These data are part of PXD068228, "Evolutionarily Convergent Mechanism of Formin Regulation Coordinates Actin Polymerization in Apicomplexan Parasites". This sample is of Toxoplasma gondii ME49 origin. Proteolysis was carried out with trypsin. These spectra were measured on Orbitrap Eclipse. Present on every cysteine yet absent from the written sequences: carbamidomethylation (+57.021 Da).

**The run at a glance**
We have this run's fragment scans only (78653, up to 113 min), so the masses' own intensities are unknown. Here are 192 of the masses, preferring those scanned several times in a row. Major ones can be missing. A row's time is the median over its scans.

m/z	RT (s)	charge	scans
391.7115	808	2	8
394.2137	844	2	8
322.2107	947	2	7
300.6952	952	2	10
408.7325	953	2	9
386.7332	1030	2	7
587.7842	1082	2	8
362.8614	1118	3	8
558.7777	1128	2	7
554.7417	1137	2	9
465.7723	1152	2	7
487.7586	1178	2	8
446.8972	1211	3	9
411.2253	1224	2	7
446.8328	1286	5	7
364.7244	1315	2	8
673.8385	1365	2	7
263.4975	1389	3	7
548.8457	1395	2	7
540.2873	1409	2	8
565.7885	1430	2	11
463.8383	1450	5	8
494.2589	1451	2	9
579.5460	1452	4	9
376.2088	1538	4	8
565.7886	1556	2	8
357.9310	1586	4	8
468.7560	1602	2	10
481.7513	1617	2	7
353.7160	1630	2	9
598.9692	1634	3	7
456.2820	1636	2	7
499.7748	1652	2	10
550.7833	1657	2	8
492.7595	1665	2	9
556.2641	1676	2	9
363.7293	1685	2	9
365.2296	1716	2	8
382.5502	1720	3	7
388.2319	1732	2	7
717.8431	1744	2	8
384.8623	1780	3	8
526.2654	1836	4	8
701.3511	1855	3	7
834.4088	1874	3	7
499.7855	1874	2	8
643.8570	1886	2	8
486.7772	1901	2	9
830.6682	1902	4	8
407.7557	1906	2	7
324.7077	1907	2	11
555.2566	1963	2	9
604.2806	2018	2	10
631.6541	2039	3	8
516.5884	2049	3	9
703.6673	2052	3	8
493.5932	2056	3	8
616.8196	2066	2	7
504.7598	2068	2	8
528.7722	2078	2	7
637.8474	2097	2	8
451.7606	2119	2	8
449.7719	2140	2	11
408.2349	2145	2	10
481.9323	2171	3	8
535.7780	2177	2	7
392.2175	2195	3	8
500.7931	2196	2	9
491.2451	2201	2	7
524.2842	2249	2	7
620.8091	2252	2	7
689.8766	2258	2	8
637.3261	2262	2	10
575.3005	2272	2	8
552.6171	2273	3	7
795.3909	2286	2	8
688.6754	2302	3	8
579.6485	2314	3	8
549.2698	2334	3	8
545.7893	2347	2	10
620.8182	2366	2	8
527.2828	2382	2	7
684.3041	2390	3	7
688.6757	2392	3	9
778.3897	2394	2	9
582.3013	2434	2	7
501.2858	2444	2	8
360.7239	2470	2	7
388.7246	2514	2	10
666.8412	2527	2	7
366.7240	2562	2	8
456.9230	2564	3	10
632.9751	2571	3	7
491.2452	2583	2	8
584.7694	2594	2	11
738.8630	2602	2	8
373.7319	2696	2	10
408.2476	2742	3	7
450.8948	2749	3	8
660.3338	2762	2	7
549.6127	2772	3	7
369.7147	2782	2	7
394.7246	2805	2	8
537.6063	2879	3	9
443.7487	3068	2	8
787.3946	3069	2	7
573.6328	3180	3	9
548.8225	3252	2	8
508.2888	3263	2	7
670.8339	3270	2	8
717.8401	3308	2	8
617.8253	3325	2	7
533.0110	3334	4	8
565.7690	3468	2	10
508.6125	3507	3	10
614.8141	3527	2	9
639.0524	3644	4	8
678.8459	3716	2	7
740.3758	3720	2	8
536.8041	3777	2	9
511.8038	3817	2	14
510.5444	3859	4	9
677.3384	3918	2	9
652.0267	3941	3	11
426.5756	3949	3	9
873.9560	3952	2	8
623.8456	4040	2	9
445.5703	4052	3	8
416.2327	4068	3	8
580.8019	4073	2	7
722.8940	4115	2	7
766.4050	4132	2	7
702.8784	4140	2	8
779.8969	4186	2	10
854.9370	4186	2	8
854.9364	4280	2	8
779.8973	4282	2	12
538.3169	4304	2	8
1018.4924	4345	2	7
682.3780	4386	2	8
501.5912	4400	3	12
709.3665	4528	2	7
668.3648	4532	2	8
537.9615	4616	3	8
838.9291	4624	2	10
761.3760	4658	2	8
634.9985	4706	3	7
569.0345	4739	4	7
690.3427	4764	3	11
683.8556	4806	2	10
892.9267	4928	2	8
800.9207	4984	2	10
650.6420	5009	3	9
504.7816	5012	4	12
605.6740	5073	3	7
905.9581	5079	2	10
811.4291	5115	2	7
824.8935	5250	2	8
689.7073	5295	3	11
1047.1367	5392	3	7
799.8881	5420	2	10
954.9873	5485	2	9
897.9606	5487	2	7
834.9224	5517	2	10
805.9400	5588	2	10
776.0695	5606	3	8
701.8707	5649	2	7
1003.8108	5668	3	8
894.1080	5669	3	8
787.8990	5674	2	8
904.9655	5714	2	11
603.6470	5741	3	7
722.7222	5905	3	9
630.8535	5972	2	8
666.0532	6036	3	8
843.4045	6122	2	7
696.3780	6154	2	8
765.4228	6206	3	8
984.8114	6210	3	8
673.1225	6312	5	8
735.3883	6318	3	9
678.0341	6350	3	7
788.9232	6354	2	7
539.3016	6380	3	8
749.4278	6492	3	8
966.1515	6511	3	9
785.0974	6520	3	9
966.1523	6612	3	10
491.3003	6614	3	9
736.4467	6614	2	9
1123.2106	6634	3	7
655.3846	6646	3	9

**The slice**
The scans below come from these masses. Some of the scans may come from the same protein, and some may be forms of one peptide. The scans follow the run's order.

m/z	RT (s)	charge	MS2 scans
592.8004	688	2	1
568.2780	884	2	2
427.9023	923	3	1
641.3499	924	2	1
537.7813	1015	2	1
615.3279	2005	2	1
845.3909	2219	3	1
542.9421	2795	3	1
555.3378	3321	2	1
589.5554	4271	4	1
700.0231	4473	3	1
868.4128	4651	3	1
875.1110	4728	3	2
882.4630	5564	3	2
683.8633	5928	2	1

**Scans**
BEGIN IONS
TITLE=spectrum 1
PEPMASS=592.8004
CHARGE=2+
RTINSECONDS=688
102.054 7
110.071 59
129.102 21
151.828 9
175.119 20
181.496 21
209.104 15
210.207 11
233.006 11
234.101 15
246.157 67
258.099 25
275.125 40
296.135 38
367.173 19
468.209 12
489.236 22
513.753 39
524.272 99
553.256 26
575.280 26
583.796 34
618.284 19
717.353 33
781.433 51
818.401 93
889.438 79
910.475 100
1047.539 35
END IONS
Match: HHEAIEHGVR
Estimated confidence: 90%
Could also be: -
Matched peaks:
102.054  imm. E
110.071  imm. H
175.119  y1
275.125  b2
524.272  y9^2
583.796  prec-H2O^2
781.433  y7
910.475  y8
1047.539  y9

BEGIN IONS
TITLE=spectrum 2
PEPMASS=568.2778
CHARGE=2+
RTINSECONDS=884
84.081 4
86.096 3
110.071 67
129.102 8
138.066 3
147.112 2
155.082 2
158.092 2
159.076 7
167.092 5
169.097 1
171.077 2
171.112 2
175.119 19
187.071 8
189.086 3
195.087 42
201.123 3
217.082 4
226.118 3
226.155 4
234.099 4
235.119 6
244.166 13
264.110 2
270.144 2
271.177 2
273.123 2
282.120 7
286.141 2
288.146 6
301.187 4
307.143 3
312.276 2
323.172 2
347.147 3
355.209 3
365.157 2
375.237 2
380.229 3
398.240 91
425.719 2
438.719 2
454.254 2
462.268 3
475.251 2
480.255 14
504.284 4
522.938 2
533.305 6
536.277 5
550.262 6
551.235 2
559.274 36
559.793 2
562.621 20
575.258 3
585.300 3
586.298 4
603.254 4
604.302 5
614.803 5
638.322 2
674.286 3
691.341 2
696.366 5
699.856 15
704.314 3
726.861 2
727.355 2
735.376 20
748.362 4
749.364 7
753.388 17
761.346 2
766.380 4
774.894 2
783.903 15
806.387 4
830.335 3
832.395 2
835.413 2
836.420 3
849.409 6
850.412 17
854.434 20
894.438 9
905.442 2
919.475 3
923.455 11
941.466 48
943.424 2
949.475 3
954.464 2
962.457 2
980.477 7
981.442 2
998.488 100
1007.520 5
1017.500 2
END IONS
Match: HGSTGYASSLR
Estimated confidence: 99%
Could also be: -
Matched peaks:
86.096  imm. L/I
110.071  imm. H
158.092  y1-NH3
159.076  internal-TG
167.092  a2
171.077  internal-ST-H2O
175.119  y1
189.086  internal-ST
195.087  b2
201.123  internal-SL
264.110  b3-H2O
271.177  y2-NH3
282.120  b3
365.157  b4-H2O
375.237  y3
462.268  y4
533.305  y5
559.274  prec-H2O^2
575.258  a6
603.254  b6
674.286  b7
696.366  y6
735.376  y7-H2O
753.388  y7
830.335  b9-H2O
836.420  y8-H2O
854.434  y8
923.455  y9-H2O
941.466  y9
943.424  b10-H2O
980.477  y10-H2O
998.488  y10

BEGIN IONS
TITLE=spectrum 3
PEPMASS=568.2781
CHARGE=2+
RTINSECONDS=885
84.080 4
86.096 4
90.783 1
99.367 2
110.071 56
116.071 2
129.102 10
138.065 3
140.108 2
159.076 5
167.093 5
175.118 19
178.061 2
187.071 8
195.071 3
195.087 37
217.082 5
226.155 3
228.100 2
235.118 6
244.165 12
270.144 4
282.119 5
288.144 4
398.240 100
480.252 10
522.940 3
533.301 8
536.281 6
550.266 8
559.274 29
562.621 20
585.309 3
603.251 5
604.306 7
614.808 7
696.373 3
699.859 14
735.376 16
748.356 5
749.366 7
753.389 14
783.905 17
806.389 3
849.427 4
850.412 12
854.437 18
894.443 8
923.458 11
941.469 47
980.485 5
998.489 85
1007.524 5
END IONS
The same precursor as scan 2 and at about the same time. Recurring here: scan 2's b6, y1, y5, y6, y7, y8, y9 and y10.
Match: HGSTGYASSLR
Estimated confidence: 99%
Could also be: -
Matched peaks:
86.096  imm. L/I
110.071  imm. H
159.076  internal-TG
167.093  a2
175.118  y1
195.087  b2
282.119  b3
533.301  y5
559.274  prec-H2O^2
603.251  b6
696.373  y6
735.376  y7-H2O
753.389  y7
854.437  y8
923.458  y9-H2O
941.469  y9
980.485  y10-H2O
998.489  y10

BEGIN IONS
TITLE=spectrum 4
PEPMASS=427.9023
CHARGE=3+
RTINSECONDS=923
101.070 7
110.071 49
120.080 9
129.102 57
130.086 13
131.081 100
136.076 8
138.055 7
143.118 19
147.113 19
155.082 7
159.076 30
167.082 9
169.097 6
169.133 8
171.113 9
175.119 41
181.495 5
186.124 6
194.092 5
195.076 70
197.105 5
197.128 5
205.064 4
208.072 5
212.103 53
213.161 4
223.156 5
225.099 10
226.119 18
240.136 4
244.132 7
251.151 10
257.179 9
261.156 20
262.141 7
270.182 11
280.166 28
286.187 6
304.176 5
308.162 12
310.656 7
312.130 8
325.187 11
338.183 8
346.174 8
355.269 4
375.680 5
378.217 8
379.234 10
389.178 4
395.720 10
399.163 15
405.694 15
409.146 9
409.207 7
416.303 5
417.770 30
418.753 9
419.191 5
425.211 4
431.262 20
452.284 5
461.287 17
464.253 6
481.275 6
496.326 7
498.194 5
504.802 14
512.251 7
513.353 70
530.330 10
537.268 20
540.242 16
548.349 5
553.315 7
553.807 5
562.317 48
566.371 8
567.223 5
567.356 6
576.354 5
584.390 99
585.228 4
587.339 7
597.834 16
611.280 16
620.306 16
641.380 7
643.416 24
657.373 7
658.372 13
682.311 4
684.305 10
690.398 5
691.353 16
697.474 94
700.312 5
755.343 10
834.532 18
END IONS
Match: SADSSHLAPLKR
Estimated confidence: 99%
Could also be: -
Matched peaks:
110.071  imm. H
131.081  a2
159.076  b2
169.097  internal-AP
175.119  y1
197.105  internal-SH-CO
223.156  internal-HL-CO
225.099  internal-SH
251.151  internal-HL
257.179  y4^2
286.187  y2-NH3
312.130  internal-SSH
338.183  internal-SHL
416.303  y3
417.770  y7^2
452.284  y8-H2O^2
461.287  y8^2
496.326  y4-NH3
504.802  y9^2
513.353  y4
553.315  y10-H2O^2
553.807  y10-NH3^2
562.317  y10^2
584.390  y5
585.228  b6
597.834  y11^2
697.474  y6
834.532  y7

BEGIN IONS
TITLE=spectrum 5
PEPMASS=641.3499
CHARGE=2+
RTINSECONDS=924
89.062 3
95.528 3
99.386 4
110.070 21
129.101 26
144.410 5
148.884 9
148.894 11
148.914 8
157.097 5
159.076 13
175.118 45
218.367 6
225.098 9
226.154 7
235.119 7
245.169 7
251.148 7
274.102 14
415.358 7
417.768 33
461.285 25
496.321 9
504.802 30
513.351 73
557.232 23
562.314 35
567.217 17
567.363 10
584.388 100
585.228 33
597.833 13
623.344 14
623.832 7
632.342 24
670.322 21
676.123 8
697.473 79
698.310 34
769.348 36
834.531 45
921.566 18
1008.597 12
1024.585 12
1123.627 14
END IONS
The same neutral mass as scan 4, in a different charge state and at about the same time. Shared peaks include scan 4's y5, y6, y7, y7^2, y8^2, y9^2, y10^2 and y11^2.
Match: SADSSHLAPLKR
Estimated confidence: 99%
Could also be: -
Matched peaks:
110.070  imm. H
159.076  b2
175.118  y1
225.098  internal-SH
251.148  internal-HL
274.102  b3
417.768  y7^2
461.285  y8^2
496.321  y4-NH3
504.802  y9^2
513.351  y4
557.232  a6
562.314  y10^2
567.217  b6-H2O
567.363  y5-NH3
584.388  y5
585.228  b6
597.833  y11^2
632.342  prec-H2O^2
697.473  y6
698.310  b7
769.348  b8
834.531  y7
921.566  y8
1008.597  y9
1123.627  y10

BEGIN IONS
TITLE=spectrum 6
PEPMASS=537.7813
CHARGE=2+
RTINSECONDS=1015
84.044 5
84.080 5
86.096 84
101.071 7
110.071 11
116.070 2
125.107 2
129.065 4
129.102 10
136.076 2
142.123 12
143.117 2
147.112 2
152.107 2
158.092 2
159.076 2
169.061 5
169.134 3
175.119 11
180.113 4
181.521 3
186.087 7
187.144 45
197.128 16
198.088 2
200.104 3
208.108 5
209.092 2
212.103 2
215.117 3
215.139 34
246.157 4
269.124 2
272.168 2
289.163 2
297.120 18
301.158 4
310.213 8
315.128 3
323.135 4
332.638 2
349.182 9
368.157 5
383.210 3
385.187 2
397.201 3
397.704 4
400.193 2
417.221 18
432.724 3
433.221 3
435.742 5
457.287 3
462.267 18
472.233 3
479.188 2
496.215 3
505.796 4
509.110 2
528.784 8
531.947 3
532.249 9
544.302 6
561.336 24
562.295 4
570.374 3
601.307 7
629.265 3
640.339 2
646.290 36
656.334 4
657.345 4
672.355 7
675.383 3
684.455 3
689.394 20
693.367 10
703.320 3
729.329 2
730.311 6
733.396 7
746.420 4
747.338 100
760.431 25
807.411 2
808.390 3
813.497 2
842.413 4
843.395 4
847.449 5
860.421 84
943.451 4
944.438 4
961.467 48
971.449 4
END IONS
Match: EGQAQVLSSR
Estimated confidence: 99%
Could also be: -
Matched peaks:
84.044  imm. E-H2O
86.096  imm. L/I
101.071  imm. Q
158.092  y1-NH3
159.076  a2
169.061  b2-H2O
175.119  y1
272.168  y5-H2O^2
297.120  b3-H2O
315.128  b3
349.182  y3
368.157  b4-H2O
435.742  y8-H2O^2
462.267  y4
496.215  b5-H2O
561.336  y5
689.394  y6
760.431  y7

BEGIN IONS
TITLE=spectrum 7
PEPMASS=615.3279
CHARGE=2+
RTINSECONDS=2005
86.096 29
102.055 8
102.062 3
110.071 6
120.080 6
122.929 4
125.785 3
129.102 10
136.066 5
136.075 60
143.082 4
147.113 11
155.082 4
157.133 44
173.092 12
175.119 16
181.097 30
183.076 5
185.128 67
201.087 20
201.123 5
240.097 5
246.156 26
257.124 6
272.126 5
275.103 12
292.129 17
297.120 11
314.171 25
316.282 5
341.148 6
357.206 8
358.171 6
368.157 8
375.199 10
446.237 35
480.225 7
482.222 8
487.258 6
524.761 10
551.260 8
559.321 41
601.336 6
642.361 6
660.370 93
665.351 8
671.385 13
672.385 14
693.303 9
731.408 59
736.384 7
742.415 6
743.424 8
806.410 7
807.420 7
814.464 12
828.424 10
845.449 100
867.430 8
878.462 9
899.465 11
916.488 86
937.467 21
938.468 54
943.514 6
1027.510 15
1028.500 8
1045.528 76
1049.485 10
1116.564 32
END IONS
Match: LAEANATLAEAR
Estimated confidence: 99%
Could also be: -
Matched peaks:
86.096  imm. L/I
102.055  imm. E
155.082  internal-AT-H2O
157.133  a2
173.092  internal-AT
175.119  y1
183.076  internal-AE-H2O
185.128  b2
201.087  internal-AE
246.156  y2
257.124  internal-ANA
272.126  internal-AEA
314.171  b3
358.171  y3-NH3
375.199  y3
446.237  y4
482.222  b5-NH3
559.321  y5
642.361  y6-H2O
660.370  y6
731.408  y7
828.424  y8-NH3
845.449  y8
899.465  y9-NH3
916.488  y9
1027.510  y10-H2O
1028.500  y10-NH3
1045.528  y10
1116.564  y11

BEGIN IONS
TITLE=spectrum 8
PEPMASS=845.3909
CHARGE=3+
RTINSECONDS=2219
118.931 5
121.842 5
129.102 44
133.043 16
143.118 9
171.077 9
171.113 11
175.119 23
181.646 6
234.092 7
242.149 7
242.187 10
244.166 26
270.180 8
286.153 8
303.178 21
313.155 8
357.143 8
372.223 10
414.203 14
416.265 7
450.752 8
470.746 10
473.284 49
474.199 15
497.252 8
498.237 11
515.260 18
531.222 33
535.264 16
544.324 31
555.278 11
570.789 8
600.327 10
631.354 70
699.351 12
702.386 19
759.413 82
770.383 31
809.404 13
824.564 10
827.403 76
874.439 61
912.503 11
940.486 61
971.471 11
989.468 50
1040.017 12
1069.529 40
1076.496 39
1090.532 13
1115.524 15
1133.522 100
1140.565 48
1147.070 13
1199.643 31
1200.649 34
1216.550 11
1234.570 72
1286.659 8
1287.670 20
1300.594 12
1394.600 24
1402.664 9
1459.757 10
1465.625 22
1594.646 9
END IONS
Match: KGNQSPSAGLEACTGSDDGASAGLQR
Estimated confidence: 99%
Could also be: -
Matched peaks:
133.043  imm. C(cam)
143.118  internal-GL-CO
171.113  internal-GL
175.119  y1
242.149  internal-LQ
286.153  y2-NH3
303.178  y2
414.203  b9^2
416.265  y3
470.746  b10^2
473.284  y4
497.252  b5-H2O
498.237  b5-NH3
515.260  b5
535.264  b11^2
544.324  y5
555.278  internal-PSAGLE
570.789  b12^2
631.354  y6
699.351  b7
702.386  y7
759.413  y8
770.383  b8
809.404  b9-H2O
827.403  b9
874.439  y9
940.486  b10
971.471  y10-H2O
989.468  y10
1069.529  b11
1076.496  y11
1115.524  y12-H2O
1133.522  y12
1140.565  b12
1216.550  y13-H2O
1234.570  y13
1300.594  b13
1394.600  y14
1465.625  y15

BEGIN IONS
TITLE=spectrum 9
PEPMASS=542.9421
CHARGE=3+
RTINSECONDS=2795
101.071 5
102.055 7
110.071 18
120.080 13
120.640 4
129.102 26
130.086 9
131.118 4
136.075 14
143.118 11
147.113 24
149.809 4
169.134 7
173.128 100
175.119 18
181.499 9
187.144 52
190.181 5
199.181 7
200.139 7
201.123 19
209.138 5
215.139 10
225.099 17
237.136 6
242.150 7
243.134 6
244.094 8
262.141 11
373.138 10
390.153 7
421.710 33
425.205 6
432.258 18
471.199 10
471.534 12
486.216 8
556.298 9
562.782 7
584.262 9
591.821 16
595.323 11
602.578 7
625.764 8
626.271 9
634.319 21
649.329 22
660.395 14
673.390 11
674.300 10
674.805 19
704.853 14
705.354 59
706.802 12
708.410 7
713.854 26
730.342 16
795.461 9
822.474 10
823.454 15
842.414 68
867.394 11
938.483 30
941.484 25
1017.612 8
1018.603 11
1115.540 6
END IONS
Match: SLEDAGLVHASDASVR
Estimated confidence: 99%
Could also be: -
Matched peaks:
102.055  imm. E
110.071  imm. H
173.128  a2
175.119  y1
201.123  b2
215.139  internal-LE-CO
237.136  internal-VH
242.150  internal-AGL
243.134  internal-LE
244.094  internal-DAG
373.138  internal-EDAG
421.710  y8^2
432.258  y4
556.298  y11^2
591.821  y12^2
634.319  y6
649.329  y13^2
704.853  y14-H2O^2
705.354  y7
713.854  y14^2
842.414  y8
941.484  y9

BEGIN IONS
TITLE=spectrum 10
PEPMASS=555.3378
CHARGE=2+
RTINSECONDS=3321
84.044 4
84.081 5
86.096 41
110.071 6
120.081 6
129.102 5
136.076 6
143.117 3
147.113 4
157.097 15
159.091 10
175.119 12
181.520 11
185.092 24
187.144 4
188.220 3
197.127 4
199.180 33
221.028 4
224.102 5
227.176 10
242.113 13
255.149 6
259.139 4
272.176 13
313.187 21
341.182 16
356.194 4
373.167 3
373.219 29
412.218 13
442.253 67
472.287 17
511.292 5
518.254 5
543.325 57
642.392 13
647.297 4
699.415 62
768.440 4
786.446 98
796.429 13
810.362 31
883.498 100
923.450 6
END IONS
Match: LLPSGVAVPTR
Estimated confidence: 99%
Could also be: -
Matched peaks:
86.096  imm. L/I
129.102  internal-GV-CO
157.097  internal-GV
175.119  y1
185.092  internal-PS
197.127  internal-VP
199.180  a2
224.102  internal-PSG-H2O
227.176  b2
242.113  internal-PSG
259.139  y2-NH3
313.187  y6-NH3^2
341.182  internal-PSGV
356.194  y3-NH3
373.219  y3
412.218  internal-PSGVA
442.253  y9^2
472.287  y4
543.325  y5
642.392  y6
699.415  y7
768.440  y8-H2O
786.446  y8
883.498  y9

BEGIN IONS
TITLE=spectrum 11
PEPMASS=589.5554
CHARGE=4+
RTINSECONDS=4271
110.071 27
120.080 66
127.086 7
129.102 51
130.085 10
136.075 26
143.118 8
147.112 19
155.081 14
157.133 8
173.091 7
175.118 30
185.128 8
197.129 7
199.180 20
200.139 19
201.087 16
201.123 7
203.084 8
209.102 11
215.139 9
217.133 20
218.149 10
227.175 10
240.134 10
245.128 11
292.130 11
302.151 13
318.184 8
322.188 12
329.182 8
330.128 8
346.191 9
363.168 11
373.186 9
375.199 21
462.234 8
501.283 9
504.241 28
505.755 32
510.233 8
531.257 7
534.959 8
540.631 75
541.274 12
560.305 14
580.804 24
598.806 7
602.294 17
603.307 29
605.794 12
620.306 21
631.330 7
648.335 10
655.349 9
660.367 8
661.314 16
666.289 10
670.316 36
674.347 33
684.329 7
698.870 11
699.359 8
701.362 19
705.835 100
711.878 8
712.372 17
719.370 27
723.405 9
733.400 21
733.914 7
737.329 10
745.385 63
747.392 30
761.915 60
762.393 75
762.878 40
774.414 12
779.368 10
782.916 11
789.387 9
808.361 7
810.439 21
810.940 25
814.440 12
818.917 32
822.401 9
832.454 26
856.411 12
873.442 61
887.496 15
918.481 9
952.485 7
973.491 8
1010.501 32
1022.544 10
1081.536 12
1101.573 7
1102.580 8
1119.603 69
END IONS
Match: EKYQAVLLAEEAHQAAVEAER
Estimated confidence: 99%
Could also be: -
Matched peaks:
110.071  imm. H
136.075  imm. Y
175.118  y1
240.134  b2-H2O
330.128  internal-AEE
363.168  internal-YQA
375.199  y3
462.234  internal-YQAV
504.241  y4
505.755  y9^2
531.257  b4-H2O
541.274  y10^2
602.294  b5-H2O
603.307  y5
605.794  y11^2
620.306  b5
661.314  y12-H2O^2
670.316  y12^2
674.347  y6
701.362  b6-H2O
705.835  y13^2
719.370  b6
745.385  y7
814.440  b7-H2O
818.917  y15^2
832.454  b7
856.411  y8-NH3
873.442  y8
1010.501  y9
1081.536  y10

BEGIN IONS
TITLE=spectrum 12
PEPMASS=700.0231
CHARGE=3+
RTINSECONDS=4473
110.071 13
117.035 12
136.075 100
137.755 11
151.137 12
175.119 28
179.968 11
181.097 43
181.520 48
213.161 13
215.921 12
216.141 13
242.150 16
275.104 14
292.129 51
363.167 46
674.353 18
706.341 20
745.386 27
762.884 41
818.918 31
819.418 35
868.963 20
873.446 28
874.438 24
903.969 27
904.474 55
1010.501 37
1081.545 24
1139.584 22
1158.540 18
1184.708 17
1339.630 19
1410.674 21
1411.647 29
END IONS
Against scan 11, the neutral mass is about 257.15 Da lighter. The peaks in common include that scan's y1, y6, y7, y8, y9, y10 and y15^2. Moved by the same mass: scan 11's b5 to 363.167 (b3 here).
Match: YQAVLLAEEAHQAAVEAER
Estimated confidence: 99%
Could also be: -
Matched peaks:
110.071  imm. H
136.075  imm. Y
175.119  y1
213.161  internal-VL
242.150  internal-AAV
275.104  b2-NH3
292.129  b2
363.167  b3
674.353  y6
745.386  y7
818.918  y15^2
819.418  y15^2 iso1
873.446  y8
903.969  y17^2
904.474  y17^2 iso1
1010.501  y9
1081.545  y10
1339.630  y12
1410.674  y13

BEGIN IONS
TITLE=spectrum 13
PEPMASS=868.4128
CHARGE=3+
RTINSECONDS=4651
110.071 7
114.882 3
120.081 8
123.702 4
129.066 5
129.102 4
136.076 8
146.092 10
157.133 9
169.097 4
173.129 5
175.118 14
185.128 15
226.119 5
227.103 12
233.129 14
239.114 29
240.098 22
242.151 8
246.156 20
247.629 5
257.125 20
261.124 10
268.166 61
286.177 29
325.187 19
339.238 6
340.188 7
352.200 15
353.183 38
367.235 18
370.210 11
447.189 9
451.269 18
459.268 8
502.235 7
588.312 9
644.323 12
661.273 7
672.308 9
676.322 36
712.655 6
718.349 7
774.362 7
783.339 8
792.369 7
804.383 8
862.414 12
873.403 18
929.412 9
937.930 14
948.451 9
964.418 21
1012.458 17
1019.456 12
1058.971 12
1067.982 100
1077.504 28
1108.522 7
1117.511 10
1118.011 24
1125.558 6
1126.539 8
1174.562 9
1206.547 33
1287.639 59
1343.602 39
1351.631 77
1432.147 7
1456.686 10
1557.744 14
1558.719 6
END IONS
Match: QQIVPYEGMTLHELCSEEGVQR
Estimated confidence: 99%
Could also be: -
Matched peaks:
110.071  imm. H
136.076  imm. Y
175.118  y1
233.129  internal-PY-CO
239.114  b2-H2O
240.098  b2-NH3
242.151  internal-QI
257.125  b2
261.124  internal-PY
352.200  b3-H2O
353.183  b3-NH3
370.210  b3
447.189  internal-PYEG
451.269  b4-H2O
459.268  y4
588.312  y5
672.308  y11^2
804.383  y7
862.414  prec-H2O^3
873.403  y15^2
929.412  y16-NH3^2
937.930  y16^2
964.418  y8
1019.456  y17^2
1058.971  y18-H2O^2
1067.982  y18^2
1077.504  y9
1108.522  y19-H2O^2
1117.511  y19^2
1118.011  y19^2 iso1
1206.547  y10
1343.602  y11
1456.686  y12
1557.744  y13

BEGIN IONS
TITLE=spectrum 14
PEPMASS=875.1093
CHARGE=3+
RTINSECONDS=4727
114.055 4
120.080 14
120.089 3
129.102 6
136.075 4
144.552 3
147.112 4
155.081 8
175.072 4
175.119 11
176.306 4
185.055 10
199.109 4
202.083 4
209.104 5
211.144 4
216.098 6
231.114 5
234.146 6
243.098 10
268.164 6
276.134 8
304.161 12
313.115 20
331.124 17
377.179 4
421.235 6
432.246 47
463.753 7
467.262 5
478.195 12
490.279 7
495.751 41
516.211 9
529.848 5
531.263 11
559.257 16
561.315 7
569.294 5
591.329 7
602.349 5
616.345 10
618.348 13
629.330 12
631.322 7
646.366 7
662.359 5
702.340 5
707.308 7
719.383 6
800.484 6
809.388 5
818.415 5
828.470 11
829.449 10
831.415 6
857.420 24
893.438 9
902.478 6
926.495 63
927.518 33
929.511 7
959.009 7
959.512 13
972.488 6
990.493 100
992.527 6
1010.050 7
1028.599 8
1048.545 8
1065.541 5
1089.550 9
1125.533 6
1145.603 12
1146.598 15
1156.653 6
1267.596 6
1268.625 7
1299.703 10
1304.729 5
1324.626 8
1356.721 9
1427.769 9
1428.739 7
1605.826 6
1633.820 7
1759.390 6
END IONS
Match: DSQFQTPALHAAGPLVPGSM[Oxidation]GLPTSK
Estimated confidence: 99%
Could also be: -
Matched peaks:
120.080  imm. F
129.102  y1-H2O
147.112  y1
155.081  internal-GP
175.072  a2
185.055  b2-H2O
199.109  internal-TP
209.104  internal-HA
211.144  internal-PL
216.098  internal-SQ
234.146  y2
268.164  internal-GPL
276.134  internal-QF
313.115  b3-H2O
331.124  b3
377.179  internal-FQT
432.246  y4
463.753  y10-CH4SO^2
478.195  b4
490.279  internal-PALHA
495.751  y10^2
559.257  internal-PGSM[Oxidation]GL
561.315  internal-PALHAA
602.349  y6
702.340  b14-H2O^2
707.308  b6
818.415  y17^2
857.420  b17-NH3^2
893.438  y9
926.495  y10-CH4SO
959.009  y20^2
959.512  y20^2 iso1
972.488  y10-H2O
990.493  y10
1089.550  y11
1125.533  b10
1267.596  b12
1299.703  y13
1324.626  b13
1356.721  y14
1427.769  y15
1633.820  b16

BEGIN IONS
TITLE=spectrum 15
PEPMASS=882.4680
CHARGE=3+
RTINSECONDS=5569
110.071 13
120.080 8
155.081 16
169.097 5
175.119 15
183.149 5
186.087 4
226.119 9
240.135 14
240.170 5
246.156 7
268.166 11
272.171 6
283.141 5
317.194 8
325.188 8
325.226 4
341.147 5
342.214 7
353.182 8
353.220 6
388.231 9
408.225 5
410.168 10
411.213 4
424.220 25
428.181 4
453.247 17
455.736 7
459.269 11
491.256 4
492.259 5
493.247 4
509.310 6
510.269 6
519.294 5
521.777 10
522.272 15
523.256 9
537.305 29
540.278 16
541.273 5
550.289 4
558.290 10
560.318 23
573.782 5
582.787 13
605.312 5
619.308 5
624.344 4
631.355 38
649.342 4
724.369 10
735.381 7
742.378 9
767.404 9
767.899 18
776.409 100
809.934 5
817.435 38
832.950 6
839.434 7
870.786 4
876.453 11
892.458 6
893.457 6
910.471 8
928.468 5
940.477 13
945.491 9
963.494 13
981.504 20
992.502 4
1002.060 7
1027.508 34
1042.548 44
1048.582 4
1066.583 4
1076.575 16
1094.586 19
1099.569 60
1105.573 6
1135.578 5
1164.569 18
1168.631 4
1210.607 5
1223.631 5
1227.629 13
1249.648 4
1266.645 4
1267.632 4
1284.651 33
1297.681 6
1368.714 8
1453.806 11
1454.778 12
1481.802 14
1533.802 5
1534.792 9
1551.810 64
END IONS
Match: QGTASLPSPAAIPGLGQGPQWATAAAAR
Estimated confidence: 99%
Could also be: -
Matched peaks:
155.081  internal-PG
169.097  internal-PA
175.119  y1
186.087  b2
226.119  internal-PQ
240.135  internal-PAA
246.156  y2
268.166  internal-IPG
283.141  internal-QGP
317.194  y3
325.188  internal-PGLG
341.147  b4-NH3
353.182  internal-PSPA
353.220  internal-PAAI
388.231  y4
424.220  internal-PSPAA
428.181  b5-NH3
453.247  internal-PGLGQ
459.269  y5
510.269  internal-PGLGQG
521.777  y10^2
537.305  internal-PSPAAI
540.278  b6-H2O
550.289  y11^2
558.290  b6
560.318  y6
605.312  y12-H2O^2
631.355  y7
724.369  b8-H2O
742.378  b8
767.404  y16-H2O^2
767.899  y16-NH3^2
776.409  y16^2
817.435  y8
832.950  y17^2
839.434  b9
892.458  b10-H2O
893.457  b10-H2O iso1
910.471  b10
928.468  y9-NH3
945.491  y9
963.494  b11-H2O
981.504  b11
1042.548  y10
1076.575  b12-H2O
1094.586  b12
1099.569  y11
1210.607  y12-NH3
1227.629  y12
1266.645  y13-H2O
1267.632  y13-NH3
1284.651  y13
1533.802  y16-H2O
1534.792  y16-NH3
1551.810  y16
Another precursor seems to contribute: LSSTNVRPALEEALHSTCFFLPR, 3+, precursor 882.46. Ions: y2 272.171, y7 940.477, y8 1027.508, y9 1164.569, b11 1168.631, b12 1297.681, b13 1368.714, b14 1481.802

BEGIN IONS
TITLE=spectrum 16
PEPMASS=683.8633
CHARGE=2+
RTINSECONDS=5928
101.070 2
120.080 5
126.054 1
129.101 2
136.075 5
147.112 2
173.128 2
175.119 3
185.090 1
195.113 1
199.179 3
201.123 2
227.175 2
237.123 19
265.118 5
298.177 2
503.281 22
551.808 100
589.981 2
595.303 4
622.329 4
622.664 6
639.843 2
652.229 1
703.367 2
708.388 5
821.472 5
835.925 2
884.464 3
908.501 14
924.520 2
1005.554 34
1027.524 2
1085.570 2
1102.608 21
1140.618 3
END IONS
Match: TYPPSLLCLFR
Estimated confidence: 99%
Could also be: -
Matched peaks:
120.080  imm. F
136.075  imm. Y
173.128  internal-SL-CO
175.119  y1
185.090  internal-PS
195.113  internal-PP
199.179  internal-LL-CO
201.123  internal-SL
227.175  internal-LL
237.123  a2
265.118  b2
298.177  internal-PSL
503.281  y8^2
551.808  y9^2
595.303  y4
708.388  y5
821.472  y6
908.501  y7
1005.554  y8
1027.524  b9-H2O
1102.608  y9

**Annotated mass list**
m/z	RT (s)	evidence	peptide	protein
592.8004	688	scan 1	HHEAIEHGVR	PLU-1 family protein (A0A7J6KE32)
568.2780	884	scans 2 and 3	HGSTGYASSLR	PLU-1 family protein (A0A7J6KE32)
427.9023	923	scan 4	SADSSHLAPLKR	PLU-1 family protein (A0A7J6KE32)
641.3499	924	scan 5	SADSSHLAPLKR	PLU-1 family protein (A0A7J6KE32)
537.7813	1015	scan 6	EGQAQVLSSR	PLU-1 family protein (A0A7J6KE32)
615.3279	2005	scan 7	LAEANATLAEAR	PLU-1 family protein (A0A7J6KE32)
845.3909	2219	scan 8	KGNQSPSAGLEACTGSDDGASAGLQR	PLU-1 family protein (A0A7J6KE32)
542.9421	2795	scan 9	SLEDAGLVHASDASVR	PLU-1 family protein (A0A7J6KE32)
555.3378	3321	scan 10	LLPSGVAVPTR	PLU-1 family protein (A0A7J6KE32)
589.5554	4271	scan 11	EKYQAVLLAEEAHQAAVEAER	PLU-1 family protein (A0A7J6KE32)
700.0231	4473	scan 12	YQAVLLAEEAHQAAVEAER	PLU-1 family protein (A0A7J6KE32)
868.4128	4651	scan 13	QQIVPYEGMTLHELCSEEGVQR	PLU-1 family protein (A0A7J6KE32)
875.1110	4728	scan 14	DSQFQTPALHAAGPLVPGSM[Oxidation]GLPTSK	PLU-1 family protein (A0A7J6KE32)
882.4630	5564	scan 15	QGTASLPSPAAIPGLGQGPQWATAAAAR	PLU-1 family protein (A0A7J6KE32)
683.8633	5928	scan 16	TYPPSLLCLFR	PLU-1 family protein (A0A7J6KE32)

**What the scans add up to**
- Scans 1, 2, 3, 4, 5, 6, 7, 8, 9, 10, 11, 12, 13, 14, 15 and 16: 14 peptides of PLU-1 family protein (TGRH88_004610, A0A7J6KE32). These scans cover residues 3773-3783, 3804-3814, 3889-3899, 3923-3934, 3937-3978, 4028-4053, 4261-4281, 4443-4464, 4778-4789, 4902-4911, 4914-4923 and 5119-5146 of its 8088 residues.